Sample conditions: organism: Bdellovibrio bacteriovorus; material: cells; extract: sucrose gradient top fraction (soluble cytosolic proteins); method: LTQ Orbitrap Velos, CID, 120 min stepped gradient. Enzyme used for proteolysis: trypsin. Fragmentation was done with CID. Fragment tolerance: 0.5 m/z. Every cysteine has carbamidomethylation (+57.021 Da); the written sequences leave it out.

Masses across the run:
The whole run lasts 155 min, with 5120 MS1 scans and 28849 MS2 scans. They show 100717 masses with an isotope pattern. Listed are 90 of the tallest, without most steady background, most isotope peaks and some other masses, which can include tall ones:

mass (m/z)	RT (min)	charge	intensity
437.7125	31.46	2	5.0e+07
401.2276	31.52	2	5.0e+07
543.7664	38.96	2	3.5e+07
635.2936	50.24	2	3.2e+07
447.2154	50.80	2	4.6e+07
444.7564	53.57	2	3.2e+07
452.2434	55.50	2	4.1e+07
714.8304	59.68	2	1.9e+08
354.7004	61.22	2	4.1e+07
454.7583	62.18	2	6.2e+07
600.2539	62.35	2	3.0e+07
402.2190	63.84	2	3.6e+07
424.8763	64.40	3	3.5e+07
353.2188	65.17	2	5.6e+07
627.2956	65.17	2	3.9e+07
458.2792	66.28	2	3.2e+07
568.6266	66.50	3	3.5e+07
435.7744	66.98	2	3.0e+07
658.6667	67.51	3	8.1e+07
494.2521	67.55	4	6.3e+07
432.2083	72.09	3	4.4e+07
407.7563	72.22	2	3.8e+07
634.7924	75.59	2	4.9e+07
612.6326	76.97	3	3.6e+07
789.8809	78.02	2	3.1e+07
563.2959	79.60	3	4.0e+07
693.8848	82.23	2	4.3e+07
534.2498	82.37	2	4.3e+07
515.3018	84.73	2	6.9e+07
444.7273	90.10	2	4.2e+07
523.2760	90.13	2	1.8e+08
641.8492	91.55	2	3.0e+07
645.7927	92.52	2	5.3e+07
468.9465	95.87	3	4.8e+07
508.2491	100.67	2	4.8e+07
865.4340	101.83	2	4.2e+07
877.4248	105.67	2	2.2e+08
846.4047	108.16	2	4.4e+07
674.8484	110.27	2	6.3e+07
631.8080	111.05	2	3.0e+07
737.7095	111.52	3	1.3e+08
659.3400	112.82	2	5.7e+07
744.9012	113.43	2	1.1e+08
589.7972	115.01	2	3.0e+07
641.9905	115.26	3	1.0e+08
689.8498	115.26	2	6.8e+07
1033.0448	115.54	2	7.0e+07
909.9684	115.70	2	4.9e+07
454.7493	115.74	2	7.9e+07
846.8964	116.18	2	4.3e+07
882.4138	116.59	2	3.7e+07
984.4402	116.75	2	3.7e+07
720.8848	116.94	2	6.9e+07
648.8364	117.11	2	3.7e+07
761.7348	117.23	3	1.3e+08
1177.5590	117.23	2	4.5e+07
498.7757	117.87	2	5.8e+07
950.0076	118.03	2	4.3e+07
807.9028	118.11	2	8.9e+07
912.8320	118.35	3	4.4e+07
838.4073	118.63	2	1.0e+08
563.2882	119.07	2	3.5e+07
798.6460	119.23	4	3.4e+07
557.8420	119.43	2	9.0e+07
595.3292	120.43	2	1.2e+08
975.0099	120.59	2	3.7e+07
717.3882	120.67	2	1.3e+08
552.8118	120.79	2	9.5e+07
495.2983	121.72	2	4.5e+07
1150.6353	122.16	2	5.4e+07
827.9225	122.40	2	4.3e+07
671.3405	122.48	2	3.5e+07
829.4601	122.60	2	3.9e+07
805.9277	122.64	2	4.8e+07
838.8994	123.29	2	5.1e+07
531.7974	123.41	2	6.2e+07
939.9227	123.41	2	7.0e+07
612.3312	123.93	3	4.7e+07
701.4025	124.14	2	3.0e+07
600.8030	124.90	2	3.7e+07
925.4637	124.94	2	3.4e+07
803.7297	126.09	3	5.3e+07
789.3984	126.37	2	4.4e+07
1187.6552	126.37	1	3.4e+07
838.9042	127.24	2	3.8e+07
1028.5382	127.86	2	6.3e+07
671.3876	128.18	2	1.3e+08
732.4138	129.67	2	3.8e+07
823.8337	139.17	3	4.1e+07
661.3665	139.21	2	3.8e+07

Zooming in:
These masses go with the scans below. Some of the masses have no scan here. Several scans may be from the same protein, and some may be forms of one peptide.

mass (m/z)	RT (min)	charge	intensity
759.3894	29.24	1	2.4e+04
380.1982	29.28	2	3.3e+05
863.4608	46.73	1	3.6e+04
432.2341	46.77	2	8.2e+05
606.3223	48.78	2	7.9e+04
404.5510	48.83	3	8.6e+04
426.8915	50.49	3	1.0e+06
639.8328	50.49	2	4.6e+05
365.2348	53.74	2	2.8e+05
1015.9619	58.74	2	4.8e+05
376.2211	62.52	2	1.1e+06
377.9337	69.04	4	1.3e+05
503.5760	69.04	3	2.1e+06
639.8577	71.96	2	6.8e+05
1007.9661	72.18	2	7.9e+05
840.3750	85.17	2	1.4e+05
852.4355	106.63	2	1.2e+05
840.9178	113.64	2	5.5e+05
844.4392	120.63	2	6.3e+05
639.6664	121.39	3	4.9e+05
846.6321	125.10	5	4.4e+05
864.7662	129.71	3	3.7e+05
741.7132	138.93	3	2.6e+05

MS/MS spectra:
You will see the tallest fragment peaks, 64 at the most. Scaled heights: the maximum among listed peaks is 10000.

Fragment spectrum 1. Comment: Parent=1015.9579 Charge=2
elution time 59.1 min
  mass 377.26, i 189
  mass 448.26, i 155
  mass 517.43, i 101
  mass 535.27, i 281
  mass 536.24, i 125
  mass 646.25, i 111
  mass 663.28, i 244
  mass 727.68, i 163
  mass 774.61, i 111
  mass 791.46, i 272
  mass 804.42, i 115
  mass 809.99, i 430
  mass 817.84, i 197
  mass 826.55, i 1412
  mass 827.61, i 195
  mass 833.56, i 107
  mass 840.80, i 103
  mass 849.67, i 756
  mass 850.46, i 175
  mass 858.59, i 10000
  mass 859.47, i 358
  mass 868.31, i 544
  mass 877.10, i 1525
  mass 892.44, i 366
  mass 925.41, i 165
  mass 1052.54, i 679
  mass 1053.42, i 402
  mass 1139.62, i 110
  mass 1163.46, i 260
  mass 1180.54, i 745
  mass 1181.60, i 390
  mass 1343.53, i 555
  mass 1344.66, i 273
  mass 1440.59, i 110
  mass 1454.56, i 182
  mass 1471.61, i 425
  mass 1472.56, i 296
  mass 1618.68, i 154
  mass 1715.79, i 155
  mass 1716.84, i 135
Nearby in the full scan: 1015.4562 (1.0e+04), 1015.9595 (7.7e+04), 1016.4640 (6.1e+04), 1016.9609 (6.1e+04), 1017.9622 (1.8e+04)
Ions assigned: y3 (377.26), y4 (448.26), y5 (535.27), y6 (663.28), y7 (791.46), y8 (892.44), y9 (1052.54), y10 (1180.54), y11 (1343.53), y12 (1471.61), y13^2 (809.99), y14^2 (858.59), y10-NH3 (1163.46), y5+i (536.24), y9+i (1053.42), y10+i (1181.60), y11+i (1344.66), y12+i (1472.56)
Ranked matches:
* TLTPM[+15.9949]QYQCTQQSATEK [almost certain, 99%]
Source protein: peptide-methionine (R)-S-oxide reductase (Bd1365, Q6MN95)

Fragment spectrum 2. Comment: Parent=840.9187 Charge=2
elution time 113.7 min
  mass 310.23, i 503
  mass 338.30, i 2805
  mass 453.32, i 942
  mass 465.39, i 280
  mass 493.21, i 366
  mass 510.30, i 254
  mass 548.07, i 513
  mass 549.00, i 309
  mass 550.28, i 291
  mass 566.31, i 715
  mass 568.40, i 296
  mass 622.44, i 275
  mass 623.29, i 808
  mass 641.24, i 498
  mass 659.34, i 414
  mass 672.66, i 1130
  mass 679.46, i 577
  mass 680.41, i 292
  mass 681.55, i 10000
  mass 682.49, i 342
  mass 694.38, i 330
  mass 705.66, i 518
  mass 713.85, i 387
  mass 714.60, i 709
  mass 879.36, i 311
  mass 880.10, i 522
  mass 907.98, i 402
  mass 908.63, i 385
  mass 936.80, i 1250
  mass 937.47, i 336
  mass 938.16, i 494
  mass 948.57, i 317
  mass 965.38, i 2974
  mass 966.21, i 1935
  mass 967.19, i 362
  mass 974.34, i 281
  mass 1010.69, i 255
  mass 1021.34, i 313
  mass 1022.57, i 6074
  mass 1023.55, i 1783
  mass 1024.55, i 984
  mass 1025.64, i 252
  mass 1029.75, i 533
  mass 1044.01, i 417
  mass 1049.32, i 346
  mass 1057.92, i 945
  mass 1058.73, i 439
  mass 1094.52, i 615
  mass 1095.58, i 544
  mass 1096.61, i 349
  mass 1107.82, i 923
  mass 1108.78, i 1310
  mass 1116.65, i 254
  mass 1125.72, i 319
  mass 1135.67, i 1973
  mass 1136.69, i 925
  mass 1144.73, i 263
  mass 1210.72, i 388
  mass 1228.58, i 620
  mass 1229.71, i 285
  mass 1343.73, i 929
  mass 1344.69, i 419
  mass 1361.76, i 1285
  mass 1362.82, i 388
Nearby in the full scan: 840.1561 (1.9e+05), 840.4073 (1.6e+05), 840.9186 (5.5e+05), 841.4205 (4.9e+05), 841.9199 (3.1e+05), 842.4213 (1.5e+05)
Ions assigned: y2 (338.30), y3 (453.32), y4 (566.31), y5 (679.46), y8 (965.38), y9 (1022.57), y10 (1135.67), y10^2 (568.40), y12 (1361.76), y12^2 (681.55), b6 (659.34), b12 (1228.58), b13 (1343.73), y8-NH3 (948.57), b12-H2O (1210.72), y5+i (680.41), y8+i (966.21), y9+i (1023.55), y10+i (1136.69), b12+i (1229.71), y12+i (1362.82)
Ranked matches:
* MSTPEIGQGTLIDYR [almost certain, 99%]
Source protein: Cell division inhibitor SULA (sulA, Q6ML18)

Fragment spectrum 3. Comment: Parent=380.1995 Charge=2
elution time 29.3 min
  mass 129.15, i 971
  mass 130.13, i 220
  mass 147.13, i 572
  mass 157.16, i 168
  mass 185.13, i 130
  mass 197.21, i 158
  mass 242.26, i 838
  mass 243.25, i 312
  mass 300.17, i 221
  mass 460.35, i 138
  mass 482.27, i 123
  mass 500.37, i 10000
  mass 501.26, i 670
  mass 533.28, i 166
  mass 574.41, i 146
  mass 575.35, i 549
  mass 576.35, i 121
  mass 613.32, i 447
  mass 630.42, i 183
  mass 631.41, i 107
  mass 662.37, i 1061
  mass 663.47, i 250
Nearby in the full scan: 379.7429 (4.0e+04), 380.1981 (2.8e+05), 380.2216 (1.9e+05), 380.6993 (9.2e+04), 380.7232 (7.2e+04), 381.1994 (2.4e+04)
Ions assigned: y1 (147.13), y5 (575.35), y6 (662.37), b2 (185.13), b3 (300.17), b5 (500.37), b6 (613.32), y1-H2O (129.15), y2-H2O (242.26), b5-H2O (482.27), a2 (157.16), b5+i (501.26), y5+i (576.35), y6+i (663.47)
Ranked matches:
* PSDAELK [almost certain, 98%]
Source protein: peptide-methionine (R)-S-oxide reductase (Bd1365, Q6MN95)

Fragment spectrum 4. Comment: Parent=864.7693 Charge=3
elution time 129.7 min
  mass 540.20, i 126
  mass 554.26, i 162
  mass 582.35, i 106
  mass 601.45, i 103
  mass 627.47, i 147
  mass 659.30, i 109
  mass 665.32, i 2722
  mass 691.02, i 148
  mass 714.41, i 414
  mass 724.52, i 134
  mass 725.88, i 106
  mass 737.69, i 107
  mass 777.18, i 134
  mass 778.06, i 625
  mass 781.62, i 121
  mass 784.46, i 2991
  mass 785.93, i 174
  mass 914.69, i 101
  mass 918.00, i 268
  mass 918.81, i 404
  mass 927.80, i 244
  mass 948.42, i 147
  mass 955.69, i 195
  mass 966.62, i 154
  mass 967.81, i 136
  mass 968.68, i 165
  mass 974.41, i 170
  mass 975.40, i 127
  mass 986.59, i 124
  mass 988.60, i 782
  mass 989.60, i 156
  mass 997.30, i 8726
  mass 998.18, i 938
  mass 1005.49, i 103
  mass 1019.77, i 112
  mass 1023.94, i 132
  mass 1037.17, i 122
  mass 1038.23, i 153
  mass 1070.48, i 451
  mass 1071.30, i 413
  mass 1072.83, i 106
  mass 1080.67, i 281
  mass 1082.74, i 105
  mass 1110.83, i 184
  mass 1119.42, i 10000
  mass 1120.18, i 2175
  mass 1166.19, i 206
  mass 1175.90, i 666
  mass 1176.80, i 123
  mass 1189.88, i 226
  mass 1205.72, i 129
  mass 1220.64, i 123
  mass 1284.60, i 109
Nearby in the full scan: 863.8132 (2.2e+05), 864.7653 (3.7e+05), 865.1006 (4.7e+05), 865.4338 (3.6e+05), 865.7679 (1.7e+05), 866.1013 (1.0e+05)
Ions assigned: y18^2 (997.30), y18^3 (665.32), y19^2 (1070.48), y20^2 (1119.42), y21^2 (1175.90), y21^3 (784.46), b21^2 (1166.19)
Ranked matches:
* ELLPFPCEIIEGDLNAGPLHDSR [almost certain, 99%]
Source protein: Cell division inhibitor SULA (sulA, Q6ML18)

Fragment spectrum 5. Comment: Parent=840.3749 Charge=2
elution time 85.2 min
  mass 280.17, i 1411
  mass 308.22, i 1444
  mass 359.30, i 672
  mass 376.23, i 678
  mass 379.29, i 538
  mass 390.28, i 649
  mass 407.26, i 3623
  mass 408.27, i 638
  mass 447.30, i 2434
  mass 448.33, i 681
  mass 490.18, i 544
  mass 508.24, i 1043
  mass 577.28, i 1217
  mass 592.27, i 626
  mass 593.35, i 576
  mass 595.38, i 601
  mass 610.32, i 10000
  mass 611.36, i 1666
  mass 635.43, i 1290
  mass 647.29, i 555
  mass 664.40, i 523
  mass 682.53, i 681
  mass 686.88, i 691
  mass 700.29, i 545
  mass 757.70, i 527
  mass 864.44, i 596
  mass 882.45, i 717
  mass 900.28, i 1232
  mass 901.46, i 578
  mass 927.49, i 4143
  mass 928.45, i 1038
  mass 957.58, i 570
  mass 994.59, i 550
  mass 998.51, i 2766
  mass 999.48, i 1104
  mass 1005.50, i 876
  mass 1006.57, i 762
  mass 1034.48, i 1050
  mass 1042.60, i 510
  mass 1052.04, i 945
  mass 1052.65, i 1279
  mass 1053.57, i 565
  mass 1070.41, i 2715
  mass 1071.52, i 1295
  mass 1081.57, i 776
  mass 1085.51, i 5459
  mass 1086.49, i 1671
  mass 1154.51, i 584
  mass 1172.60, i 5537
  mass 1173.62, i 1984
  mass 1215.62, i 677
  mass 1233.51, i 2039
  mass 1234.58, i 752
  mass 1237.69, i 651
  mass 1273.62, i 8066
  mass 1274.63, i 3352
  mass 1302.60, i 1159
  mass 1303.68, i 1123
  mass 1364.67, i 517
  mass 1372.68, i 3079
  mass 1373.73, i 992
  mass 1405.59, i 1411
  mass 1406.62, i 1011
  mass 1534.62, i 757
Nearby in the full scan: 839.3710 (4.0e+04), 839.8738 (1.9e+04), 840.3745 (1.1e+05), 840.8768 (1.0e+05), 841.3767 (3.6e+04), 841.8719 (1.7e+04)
Ions assigned: y3 (390.28), y4 (447.30), y5 (610.32), y8 (927.49), y9 (998.51), y10 (1085.51), y11 (1172.60), y12 (1273.62), y13 (1372.68), y13^2 (686.88), b2 (308.22), b3 (407.26), b4 (508.24), b5 (595.38), b8 (900.28), b9 (957.58), b10 (1070.41), b11 (1233.51), b13 (1405.59), y5-H2O (592.27), y11-H2O (1154.51), b4-H2O (490.18), b5-H2O (577.28), b6-H2O (664.40), b8-H2O (882.45), b11-H2O (1215.62), a2 (280.17), a3 (379.29), a10 (1042.60), b3+i (408.27), y4+i (448.33), y5+i (611.36), b8+i (901.46), y8+i (928.45), y9+i (999.48), b10+i (1071.52), y10+i (1086.49), y11+i (1173.62), b11+i (1234.58), y12+i (1274.63), y13+i (1373.73), b13+i (1406.62)
Ranked matches:
* CFVTSSAM[+15.9949]GIYGDQK [almost certain, 99%]
Source protein: Cell division inhibitor SULA (sulA, Q6ML18)

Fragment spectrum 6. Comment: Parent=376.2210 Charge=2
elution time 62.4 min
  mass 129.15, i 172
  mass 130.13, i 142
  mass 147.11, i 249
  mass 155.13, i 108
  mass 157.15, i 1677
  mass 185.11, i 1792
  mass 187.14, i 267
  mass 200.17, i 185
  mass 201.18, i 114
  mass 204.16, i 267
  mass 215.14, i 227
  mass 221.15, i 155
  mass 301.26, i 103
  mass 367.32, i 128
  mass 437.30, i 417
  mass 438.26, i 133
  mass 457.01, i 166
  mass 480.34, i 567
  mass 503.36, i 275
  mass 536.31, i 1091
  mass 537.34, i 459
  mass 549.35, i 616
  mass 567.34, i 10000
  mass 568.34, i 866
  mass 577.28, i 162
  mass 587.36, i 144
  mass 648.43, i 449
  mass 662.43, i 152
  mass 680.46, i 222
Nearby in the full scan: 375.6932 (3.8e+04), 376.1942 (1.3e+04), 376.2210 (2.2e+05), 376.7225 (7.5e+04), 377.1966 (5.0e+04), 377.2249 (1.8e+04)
Ions assigned: y1 (147.11), y4 (480.34), y5 (567.34), y6 (680.46), b2 (185.11), y5-H2O (549.35), b6-H2O (587.36), a2 (157.15), y5+i (568.34)
Ranked matches:
* ALSLGYK [almost certain, 99%]
Source protein: Cell division inhibitor SULA (sulA, Q6ML18)

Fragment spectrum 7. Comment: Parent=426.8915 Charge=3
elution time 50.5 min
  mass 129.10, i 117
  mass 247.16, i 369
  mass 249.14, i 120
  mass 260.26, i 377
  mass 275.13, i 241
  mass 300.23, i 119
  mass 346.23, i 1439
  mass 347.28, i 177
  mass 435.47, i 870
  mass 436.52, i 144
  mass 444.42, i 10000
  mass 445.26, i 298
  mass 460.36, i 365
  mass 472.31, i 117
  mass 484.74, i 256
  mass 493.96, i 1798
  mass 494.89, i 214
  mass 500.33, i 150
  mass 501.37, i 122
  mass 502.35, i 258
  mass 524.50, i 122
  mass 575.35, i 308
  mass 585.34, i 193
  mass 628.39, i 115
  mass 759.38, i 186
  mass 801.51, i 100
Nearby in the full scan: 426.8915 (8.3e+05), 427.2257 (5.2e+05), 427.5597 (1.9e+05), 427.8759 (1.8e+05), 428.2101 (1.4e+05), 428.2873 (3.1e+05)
Ions assigned: y2 (260.26), y4 (460.36), y7 (759.38), y8^2 (444.42), y9^2 (493.96), y8-H2O^2 (435.47), y9-H2O^2 (484.74), b2-H2O (275.13), b4-H2O (502.35)
Ranked matches:
* EYVKPSDAELK [almost certain, 99%]
Source protein: peptide-methionine (R)-S-oxide reductase (Bd1365, Q6MN95)

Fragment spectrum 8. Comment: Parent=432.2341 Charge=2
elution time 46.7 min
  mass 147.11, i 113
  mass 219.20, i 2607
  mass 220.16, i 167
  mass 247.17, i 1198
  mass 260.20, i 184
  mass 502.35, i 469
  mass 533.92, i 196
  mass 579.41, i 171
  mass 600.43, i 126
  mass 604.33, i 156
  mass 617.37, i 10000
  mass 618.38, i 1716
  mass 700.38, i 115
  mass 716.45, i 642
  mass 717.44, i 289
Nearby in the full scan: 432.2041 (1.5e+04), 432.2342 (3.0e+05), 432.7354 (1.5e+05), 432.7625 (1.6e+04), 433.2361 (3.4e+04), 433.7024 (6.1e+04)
Ions assigned: y1 (147.11), y2 (260.20), y4 (502.35), y5 (617.37), y6 (716.45), b2 (247.17), b5 (604.33), b6 (717.44), b6-NH3 (700.38), a2 (219.20), y5+i (618.38)
Ranked matches:
* FVDNQLK [almost certain, 99%]
Source protein: Cell division inhibitor SULA (sulA, Q6ML18)

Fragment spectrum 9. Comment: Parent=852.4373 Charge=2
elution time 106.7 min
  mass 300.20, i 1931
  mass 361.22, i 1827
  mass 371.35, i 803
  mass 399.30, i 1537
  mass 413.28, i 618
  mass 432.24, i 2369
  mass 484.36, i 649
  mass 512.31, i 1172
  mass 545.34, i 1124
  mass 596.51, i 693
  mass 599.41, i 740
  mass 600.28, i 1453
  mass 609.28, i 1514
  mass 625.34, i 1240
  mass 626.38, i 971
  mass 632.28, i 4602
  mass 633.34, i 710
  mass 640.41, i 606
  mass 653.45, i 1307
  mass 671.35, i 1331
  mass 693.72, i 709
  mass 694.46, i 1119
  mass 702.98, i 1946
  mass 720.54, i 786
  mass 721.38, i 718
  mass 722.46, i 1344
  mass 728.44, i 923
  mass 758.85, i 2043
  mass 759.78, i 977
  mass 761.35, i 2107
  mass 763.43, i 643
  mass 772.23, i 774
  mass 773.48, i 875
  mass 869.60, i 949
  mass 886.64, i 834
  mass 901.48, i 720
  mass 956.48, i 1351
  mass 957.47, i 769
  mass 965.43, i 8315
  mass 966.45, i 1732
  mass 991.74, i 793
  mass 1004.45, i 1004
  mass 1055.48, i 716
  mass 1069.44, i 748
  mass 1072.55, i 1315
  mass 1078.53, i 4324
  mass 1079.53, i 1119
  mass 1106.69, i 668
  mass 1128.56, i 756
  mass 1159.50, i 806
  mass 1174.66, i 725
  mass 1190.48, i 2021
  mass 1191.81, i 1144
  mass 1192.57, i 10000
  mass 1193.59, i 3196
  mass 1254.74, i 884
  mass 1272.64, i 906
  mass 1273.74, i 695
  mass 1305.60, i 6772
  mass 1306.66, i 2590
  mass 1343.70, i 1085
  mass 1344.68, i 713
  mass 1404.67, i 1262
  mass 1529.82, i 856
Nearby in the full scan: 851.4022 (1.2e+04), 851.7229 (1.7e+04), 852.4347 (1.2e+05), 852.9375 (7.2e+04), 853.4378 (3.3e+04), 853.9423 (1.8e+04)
Ions assigned: y3 (361.22), y4 (432.24), y5 (545.34), y6 (632.28), y7 (761.35), y9 (965.43), y10 (1078.53), y11 (1192.57), y12 (1305.60), y12^2 (653.45), y13 (1404.67), y13^2 (702.98), b3 (300.20), b4 (399.30), b5 (512.31), b6 (626.38), b10 (1072.55), b11 (1159.50), b12 (1272.64), b13 (1343.70), b15 (1529.82), y11-H2O (1174.66), b6-NH3 (609.28), b7-NH3 (722.46), b10-NH3 (1055.48), b12-H2O (1254.74), a5 (484.36), y6+i (633.34), y9+i (966.45), y10+i (1079.53), y11+i (1193.59), b12+i (1273.74), y12+i (1306.66), b13+i (1344.68)
Ranked matches:
* VEAVINLM[+15.9949]GESIAGER [almost certain, 99%]
Source protein: Cell division inhibitor SULA (sulA, Q6ML18)

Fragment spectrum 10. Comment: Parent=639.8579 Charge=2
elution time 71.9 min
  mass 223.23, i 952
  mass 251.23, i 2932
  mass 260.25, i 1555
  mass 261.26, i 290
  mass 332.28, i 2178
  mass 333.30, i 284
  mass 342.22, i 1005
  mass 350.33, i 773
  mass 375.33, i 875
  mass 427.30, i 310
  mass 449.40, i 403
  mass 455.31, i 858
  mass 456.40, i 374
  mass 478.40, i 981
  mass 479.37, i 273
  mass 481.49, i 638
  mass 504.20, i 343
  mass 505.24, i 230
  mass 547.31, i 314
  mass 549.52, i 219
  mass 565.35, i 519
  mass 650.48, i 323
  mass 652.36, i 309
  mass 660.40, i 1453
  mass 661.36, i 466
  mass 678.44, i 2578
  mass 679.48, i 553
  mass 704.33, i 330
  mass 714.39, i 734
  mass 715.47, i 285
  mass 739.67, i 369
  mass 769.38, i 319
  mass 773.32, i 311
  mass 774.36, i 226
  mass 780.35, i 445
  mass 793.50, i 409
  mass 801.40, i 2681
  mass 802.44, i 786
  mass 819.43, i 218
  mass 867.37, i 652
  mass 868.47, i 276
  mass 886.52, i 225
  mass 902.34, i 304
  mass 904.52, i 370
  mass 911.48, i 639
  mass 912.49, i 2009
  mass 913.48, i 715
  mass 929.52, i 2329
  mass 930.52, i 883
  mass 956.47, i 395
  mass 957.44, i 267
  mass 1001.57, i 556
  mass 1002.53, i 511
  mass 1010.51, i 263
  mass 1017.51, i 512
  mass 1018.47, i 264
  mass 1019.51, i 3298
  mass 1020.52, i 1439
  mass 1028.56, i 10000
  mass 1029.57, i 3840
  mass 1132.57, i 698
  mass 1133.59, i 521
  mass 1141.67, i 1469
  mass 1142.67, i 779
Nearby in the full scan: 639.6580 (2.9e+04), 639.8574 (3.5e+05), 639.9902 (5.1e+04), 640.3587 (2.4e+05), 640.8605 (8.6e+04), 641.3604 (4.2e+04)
Ions assigned: y2 (260.25), y3 (375.33), y4 (504.20), y6 (714.39), y7 (801.40), y8 (929.52), y9 (1028.56), y10 (1141.67), b2 (251.23), b3 (350.33), b4 (478.40), b5 (565.35), b6 (678.44), b8 (904.52), b9 (1019.51), b10 (1132.57), y8-H2O (911.48), y8-NH3 (912.49), y9-H2O (1010.51), b3-H2O (332.28), b5-H2O (547.31), b6-H2O (660.40), b8-H2O (886.52), b9-H2O (1001.57), a2 (223.23), b4+i (479.37), b6+i (679.48), y6+i (715.47), y7+i (802.44), y8-NH3+i (913.48), y8+i (930.52), b9+i (1020.52), y9+i (1029.57), b10+i (1133.59), y10+i (1142.67)
Ranked matches:
* HLVQSLPEDLK [almost certain, 99%]
Source protein: Cell division inhibitor SULA (sulA, Q6ML18)

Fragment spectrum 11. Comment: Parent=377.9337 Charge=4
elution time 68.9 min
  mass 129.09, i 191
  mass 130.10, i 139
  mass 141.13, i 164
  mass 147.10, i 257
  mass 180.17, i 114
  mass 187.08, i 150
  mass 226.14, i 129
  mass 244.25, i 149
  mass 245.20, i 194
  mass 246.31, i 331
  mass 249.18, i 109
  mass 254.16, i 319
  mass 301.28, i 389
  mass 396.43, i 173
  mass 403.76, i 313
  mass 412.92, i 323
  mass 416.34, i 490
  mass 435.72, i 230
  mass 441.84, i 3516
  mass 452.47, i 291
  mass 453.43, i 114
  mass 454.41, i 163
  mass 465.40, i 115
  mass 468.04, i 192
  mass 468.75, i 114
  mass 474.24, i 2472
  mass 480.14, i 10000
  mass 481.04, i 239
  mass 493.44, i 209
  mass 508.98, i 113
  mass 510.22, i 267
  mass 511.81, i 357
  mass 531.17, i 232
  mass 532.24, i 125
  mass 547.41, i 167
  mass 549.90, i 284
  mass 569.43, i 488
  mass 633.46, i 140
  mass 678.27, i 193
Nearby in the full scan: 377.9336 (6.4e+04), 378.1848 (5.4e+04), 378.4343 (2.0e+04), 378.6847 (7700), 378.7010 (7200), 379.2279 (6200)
Ions assigned: y1 (147.10), y3 (301.28), y5 (531.17), y9^2 (493.44), y10^2 (549.90), y12^3 (441.84), y13^3 (480.14), y13-H2O^3 or y13-NH3^3 (474.24)
Ranked matches:
* ADSHLGHLFDDGPK [almost certain, 99%]
Source protein: peptide-methionine (R)-S-oxide reductase (Bd1365, Q6MN95)

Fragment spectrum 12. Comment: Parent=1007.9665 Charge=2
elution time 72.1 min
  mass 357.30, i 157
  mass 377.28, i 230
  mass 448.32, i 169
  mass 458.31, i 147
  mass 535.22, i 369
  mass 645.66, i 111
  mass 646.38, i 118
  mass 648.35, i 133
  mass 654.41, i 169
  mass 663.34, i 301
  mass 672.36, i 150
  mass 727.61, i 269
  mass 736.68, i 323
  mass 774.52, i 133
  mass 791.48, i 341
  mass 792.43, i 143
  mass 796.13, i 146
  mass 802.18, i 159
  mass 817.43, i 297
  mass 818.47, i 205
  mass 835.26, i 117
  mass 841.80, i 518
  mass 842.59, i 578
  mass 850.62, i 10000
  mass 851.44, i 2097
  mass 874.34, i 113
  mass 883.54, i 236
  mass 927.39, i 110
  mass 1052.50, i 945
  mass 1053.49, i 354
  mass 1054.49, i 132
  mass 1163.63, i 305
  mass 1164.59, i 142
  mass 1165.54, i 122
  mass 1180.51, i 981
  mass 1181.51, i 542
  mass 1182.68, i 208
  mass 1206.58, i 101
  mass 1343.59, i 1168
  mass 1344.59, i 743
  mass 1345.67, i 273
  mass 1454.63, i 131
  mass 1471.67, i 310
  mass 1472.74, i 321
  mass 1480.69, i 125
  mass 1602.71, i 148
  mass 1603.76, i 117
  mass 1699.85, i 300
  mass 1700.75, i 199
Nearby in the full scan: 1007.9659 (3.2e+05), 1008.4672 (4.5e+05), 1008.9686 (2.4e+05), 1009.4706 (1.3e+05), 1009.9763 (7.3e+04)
Against scan 1, the neutral mass is about 15.98 Da lighter. Recurring here: that scan's y3, y5, y6, y7, y9, y10, y11 and y12. Shifted by that mass, divided by the ion's charge: that scan's y14^2 to 850.62.
Ions assigned: y3 (377.28), y5 (535.22), y6 (663.34), y7 (791.48), y9 (1052.50), y10 (1180.51), y11 (1343.59), y12 (1471.67), y14 (1699.85), y14^2 (850.62), b6 (672.36), b12 (1480.69), y10-NH3 (1163.63), b7-H2O (817.43), b10-H2O (1206.58), y7+i (792.43), y9+i (1053.49), y10-NH3+i (1164.59), y10+i (1181.51), y11+i (1344.59), y12+i (1472.74), y14+i (1700.75)
Ranked matches:
* TLTPMQYQCTQQSATEK [almost certain, 99%]
Source protein: peptide-methionine (R)-S-oxide reductase (Bd1365, Q6MN95)

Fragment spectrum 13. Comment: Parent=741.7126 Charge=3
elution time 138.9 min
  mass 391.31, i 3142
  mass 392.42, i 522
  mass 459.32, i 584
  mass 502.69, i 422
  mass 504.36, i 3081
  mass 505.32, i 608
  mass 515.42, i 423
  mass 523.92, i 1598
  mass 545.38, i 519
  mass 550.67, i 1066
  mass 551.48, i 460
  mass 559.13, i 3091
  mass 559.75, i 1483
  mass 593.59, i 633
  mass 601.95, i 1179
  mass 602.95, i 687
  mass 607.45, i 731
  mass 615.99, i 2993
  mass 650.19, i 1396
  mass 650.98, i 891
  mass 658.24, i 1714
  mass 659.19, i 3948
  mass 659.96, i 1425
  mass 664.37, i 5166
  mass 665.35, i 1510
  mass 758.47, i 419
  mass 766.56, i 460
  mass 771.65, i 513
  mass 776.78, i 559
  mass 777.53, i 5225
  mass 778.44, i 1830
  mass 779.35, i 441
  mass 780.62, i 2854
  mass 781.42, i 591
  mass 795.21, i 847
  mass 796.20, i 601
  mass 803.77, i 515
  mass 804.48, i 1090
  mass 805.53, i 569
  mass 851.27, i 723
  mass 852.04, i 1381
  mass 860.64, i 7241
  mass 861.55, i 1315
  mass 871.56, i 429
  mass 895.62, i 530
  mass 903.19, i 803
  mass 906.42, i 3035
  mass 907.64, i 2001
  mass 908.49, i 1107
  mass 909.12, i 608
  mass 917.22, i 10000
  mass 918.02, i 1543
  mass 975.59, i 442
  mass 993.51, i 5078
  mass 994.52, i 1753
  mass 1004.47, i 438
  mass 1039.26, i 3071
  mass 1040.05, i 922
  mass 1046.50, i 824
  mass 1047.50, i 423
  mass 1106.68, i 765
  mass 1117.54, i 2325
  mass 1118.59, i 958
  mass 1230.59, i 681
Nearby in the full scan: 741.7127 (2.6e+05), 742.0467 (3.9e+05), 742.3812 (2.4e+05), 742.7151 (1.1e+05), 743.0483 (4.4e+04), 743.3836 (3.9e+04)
Ions assigned: y3 (391.31), y4 (504.36), y5 (664.37), y6 (777.53), y7 (906.42), y8 (993.51), y9 (1106.68), b6 (804.48), b7^2 (459.32), b8 (1046.50), b8^2 (523.92), b9 (1117.54), b9^2 (559.13), b10 (1230.59), b10^2 (615.99), b11^2 (659.19), b13^2 (780.62), b14^2 (860.64), b15^2 (917.22), b17^2 (1039.26), y8-H2O (975.59), y3+i (392.42), y4+i (505.32), y5+i (665.35), y6+i (778.44), b6+i (805.53), y8+i (994.52), b8+i (1047.50), b9+i (1118.59)
Ranked matches:
* FHYENLLEALSEICLPFK [almost certain, 99%]
Source protein: Cell division inhibitor SULA (sulA, Q6ML18)

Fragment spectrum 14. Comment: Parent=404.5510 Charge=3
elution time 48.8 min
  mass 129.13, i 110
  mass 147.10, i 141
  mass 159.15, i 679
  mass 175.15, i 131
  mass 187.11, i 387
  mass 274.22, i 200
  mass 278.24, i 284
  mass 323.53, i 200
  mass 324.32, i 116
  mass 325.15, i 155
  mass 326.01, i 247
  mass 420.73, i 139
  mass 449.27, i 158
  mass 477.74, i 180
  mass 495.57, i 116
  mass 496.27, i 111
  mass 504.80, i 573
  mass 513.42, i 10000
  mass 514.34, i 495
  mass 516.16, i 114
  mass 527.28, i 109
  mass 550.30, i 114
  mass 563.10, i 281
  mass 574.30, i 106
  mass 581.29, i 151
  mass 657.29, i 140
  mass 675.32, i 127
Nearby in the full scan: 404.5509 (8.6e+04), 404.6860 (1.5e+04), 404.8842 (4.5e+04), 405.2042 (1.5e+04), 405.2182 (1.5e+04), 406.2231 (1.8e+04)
Ions assigned: y9^2 (513.42), y10^2 (563.10), b2 (187.11), a2 (159.15)
Ranked matches:
* SVANHLNDITK [almost certain, 98%]
Source protein: Putative DNA alkylation repair enzyme (Bd1342, Q6MNB7)

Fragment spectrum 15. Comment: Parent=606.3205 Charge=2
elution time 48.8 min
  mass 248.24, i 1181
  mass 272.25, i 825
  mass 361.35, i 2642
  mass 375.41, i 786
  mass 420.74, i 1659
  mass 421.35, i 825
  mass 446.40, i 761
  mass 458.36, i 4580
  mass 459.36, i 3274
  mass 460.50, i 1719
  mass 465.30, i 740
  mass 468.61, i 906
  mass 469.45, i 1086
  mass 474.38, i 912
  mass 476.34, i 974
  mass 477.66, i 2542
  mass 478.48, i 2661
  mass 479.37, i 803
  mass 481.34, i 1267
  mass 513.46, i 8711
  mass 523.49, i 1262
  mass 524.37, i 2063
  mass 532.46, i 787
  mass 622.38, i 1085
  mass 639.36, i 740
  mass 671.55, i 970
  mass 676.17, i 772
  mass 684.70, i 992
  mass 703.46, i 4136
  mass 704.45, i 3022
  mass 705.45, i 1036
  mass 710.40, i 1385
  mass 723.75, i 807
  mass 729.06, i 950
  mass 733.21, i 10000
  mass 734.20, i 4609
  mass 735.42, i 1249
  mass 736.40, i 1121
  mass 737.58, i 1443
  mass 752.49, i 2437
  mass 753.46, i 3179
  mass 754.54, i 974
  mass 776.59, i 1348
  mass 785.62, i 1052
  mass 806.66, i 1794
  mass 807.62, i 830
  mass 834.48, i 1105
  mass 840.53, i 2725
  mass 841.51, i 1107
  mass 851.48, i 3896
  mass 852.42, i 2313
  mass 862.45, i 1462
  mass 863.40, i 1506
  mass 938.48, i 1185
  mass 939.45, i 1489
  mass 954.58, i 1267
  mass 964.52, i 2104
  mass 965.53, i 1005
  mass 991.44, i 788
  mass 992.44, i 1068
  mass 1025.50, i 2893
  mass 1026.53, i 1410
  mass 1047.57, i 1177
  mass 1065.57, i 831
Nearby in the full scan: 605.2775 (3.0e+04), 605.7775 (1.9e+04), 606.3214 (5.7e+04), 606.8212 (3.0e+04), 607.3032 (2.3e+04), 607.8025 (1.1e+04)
Ions assigned: y2 (248.24), y3 (361.35), y4 (476.34), y6 (703.46), y7 (840.53), y7^2 (420.74), y8 (954.58), y9 (1025.50), y9^2 (513.46), b6 (622.38), b8 (851.48), b9 (964.52), b10 (1065.57), y4-H2O (458.36), b8-NH3 (834.48), b10-H2O (1047.57), a5 (481.34), y7+i (841.51), b8+i (852.42), b9+i (965.53), y9+i (1026.53)
Ranked matches:
* SVANHLNDITK [almost certain, 99%]
Source protein: Putative DNA alkylation repair enzyme (Bd1342, Q6MNB7)

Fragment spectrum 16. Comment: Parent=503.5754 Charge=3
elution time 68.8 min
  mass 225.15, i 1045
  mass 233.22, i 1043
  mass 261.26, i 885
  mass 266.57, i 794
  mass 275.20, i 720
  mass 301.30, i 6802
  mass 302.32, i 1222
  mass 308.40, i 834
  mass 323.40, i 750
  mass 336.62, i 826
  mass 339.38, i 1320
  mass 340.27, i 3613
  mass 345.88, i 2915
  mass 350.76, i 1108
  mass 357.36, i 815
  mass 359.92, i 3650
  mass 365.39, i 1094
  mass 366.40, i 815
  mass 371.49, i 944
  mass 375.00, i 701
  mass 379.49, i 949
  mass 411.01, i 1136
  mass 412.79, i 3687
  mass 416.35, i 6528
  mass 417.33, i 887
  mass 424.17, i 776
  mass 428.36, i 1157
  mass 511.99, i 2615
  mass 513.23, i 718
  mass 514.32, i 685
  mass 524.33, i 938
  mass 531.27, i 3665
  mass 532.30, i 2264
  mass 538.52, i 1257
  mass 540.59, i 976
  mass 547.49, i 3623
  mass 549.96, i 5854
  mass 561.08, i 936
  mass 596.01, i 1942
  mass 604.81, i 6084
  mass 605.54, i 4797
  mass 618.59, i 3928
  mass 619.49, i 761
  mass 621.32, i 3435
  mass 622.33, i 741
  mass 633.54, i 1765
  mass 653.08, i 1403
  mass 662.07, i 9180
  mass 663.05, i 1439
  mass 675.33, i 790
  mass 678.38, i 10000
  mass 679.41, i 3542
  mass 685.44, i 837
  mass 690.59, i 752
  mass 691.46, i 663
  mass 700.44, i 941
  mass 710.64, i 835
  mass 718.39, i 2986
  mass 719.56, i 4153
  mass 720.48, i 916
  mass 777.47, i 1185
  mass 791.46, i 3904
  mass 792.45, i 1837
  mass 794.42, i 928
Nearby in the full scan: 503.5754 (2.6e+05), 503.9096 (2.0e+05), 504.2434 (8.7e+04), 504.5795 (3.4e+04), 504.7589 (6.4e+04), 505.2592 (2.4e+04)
The same neutral mass as scan 11, in a different charge state and at about the same time. Recurring here: scan 11's y3, y5 and y10^2.
Ions assigned: y3 (301.30), y5 (531.27), y6 (678.38), y7 (791.46), y10^2 (549.96), y11^2 (618.59), y11^3 (412.79), y12^2 (662.07), y13^2 (719.56), b5 (524.33), b7 (718.39), b7^2 (359.92), b10^2 (547.49), b11^2 (604.81), b12^2 (633.54), b7-H2O^2 (350.76), b11-H2O^2 (596.01), y4 or b8^2 (416.35), y6+i (679.41), y7+i (792.45)
Ranked matches:
* ADSHLGHLFDDGPK [almost certain, 99%]
Source protein: peptide-methionine (R)-S-oxide reductase (Bd1365, Q6MN95)

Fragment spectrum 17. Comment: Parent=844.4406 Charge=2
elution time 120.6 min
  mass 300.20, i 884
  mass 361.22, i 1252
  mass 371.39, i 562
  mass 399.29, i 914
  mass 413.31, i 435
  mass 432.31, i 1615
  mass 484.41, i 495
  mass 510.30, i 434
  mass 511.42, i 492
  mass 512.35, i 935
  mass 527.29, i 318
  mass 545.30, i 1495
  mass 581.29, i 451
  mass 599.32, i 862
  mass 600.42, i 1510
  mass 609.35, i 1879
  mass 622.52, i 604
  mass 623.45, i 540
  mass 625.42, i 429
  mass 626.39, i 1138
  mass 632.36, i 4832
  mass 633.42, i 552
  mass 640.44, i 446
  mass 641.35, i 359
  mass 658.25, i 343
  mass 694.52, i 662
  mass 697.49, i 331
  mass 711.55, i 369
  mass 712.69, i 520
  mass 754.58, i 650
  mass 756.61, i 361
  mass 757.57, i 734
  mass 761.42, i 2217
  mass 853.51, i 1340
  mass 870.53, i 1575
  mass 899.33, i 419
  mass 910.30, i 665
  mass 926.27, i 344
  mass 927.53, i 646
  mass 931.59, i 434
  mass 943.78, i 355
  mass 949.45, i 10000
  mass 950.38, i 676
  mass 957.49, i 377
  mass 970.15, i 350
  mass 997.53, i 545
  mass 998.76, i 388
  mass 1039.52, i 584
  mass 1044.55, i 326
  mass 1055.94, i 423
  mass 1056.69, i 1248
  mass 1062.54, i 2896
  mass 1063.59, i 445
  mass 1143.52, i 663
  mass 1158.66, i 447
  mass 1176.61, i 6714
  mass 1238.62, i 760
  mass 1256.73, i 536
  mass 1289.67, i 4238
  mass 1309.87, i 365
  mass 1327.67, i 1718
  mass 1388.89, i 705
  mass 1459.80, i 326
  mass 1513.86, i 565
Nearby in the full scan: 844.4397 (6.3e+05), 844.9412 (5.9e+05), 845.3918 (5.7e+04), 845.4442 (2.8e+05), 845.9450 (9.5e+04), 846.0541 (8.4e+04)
Against scan 9, this peptide measures about 15.99 Da lighter. The peaks in common include that scan's b4, b5, b6, y3, y4, y5, y6 and y7. Moved by the same mass: scan 9's b10 to 1056.69, b11 to 1143.52, b12 to 1256.73, b13 to 1327.67, b15 to 1513.86.
Ions assigned: y3 (361.22), y4 (432.31), y5 (545.30), y6 (632.36), y7 (761.42), y9 (949.45), y10 (1062.54), y11 (1176.61), y12 (1289.67), y13 (1388.89), y14 (1459.80), b3 (300.20), b4 (399.29), b5 (512.35), b6 (626.39), b8 (870.53), b9 (927.53), b10 (1056.69), b11 (1143.52), b12 (1256.73), b13 (1327.67), b15 (1513.86), y5-H2O (527.29), y9-H2O (931.59), y10-H2O (1044.55), y11-H2O (1158.66), b6-NH3 (609.35), b8-NH3 (853.51), b10-NH3 (1039.52), b12-H2O (1238.62), a4 (371.39), a5 (484.41), a7 (711.55), y6+i (633.42), y9+i (950.38), y10+i (1063.59)
Ranked matches:
* VEAVINLMGESIAGER [almost certain, 99%]
Source protein: Cell division inhibitor SULA (sulA, Q6ML18)

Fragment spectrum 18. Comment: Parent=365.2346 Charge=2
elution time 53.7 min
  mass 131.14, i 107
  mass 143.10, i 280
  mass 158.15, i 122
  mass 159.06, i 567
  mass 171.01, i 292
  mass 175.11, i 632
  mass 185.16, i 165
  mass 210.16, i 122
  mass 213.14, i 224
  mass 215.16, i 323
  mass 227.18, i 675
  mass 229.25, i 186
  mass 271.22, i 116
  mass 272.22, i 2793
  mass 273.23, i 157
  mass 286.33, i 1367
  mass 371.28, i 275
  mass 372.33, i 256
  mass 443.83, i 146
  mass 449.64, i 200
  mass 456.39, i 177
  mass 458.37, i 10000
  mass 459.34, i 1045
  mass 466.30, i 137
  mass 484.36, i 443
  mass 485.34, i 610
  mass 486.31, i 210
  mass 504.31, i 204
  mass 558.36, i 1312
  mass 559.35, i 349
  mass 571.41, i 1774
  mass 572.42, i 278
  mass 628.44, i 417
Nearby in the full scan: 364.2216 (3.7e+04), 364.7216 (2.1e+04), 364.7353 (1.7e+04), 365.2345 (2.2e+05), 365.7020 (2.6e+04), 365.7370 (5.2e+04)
Ions assigned: y1 (175.11), y4 (458.37), y5 (571.41), y5^2 (286.33), y6 (628.44), b2 (159.06), b3 (272.22), b4 (371.28), b5 (484.36), b5-H2O (466.30), a2 (131.14), y4+i (459.34), y5+i (572.42)
Ranked matches:
* TGIVLAR [almost certain, 99%]
Source protein: Cell division inhibitor SULA (sulA, Q6ML18)

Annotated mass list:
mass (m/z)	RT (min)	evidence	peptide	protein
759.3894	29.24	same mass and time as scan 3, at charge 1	PSDAELK	peptide-methionine (R)-S-oxide reductase (Q6MN95)
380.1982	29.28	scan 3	PSDAELK	peptide-methionine (R)-S-oxide reductase (Q6MN95)
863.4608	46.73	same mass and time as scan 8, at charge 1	FVDNQLK	sulA
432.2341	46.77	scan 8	FVDNQLK	sulA
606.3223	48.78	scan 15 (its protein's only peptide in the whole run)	SVANHLNDITK	Putative DNA alkylation repair enzyme (Q6MNB7) (rests on one peptide)
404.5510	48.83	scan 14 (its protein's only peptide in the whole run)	SVANHLNDITK	Putative DNA alkylation repair enzyme (Q6MNB7) (rests on one peptide)
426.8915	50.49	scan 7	EYVKPSDAELK	peptide-methionine (R)-S-oxide reductase (Q6MN95)
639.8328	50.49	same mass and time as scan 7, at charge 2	EYVKPSDAELK	peptide-methionine (R)-S-oxide reductase (Q6MN95)
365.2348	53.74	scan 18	TGIVLAR	sulA
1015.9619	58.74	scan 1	TLTPM[+15.9949]QYQCTQQSATEK	peptide-methionine (R)-S-oxide reductase (Q6MN95)
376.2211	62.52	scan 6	ALSLGYK	sulA
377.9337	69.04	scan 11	ADSHLGHLFDDGPK	peptide-methionine (R)-S-oxide reductase (Q6MN95)
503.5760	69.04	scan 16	ADSHLGHLFDDGPK	peptide-methionine (R)-S-oxide reductase (Q6MN95)
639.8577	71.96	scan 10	HLVQSLPEDLK	sulA
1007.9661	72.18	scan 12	TLTPMQYQCTQQSATEK	peptide-methionine (R)-S-oxide reductase (Q6MN95)
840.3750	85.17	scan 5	CFVTSSAM[+15.9949]GIYGDQK	sulA
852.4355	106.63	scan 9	VEAVINLM[+15.9949]GESIAGER	sulA
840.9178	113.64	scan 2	MSTPEIGQGTLIDYR	sulA
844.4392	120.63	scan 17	VEAVINLMGESIAGER	sulA
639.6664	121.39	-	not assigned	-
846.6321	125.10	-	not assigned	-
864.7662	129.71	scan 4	ELLPFPCEIIEGDLNAGPLHDSR	sulA
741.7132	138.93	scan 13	FHYENLLEALSEICLPFK	sulA

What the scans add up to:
- Scans 1, 3, 7, 11, 12 and 16: 4 peptides of peptide-methionine (R)-S-oxide reductase (Bd1365, Q6MN95). These scans cover residues 22-32, 34-50 and 119-132 of its 175 residues.
- Scans 2, 4, 5, 6, 8, 9, 10, 13, 17 and 18: 9 peptides of Cell division inhibitor SULA (sulA, Q6ML18). These scans cover residues 39-61, 65-80, 99-124, 162-168, 276-300, 344-358 and 381-387 of its 456 residues.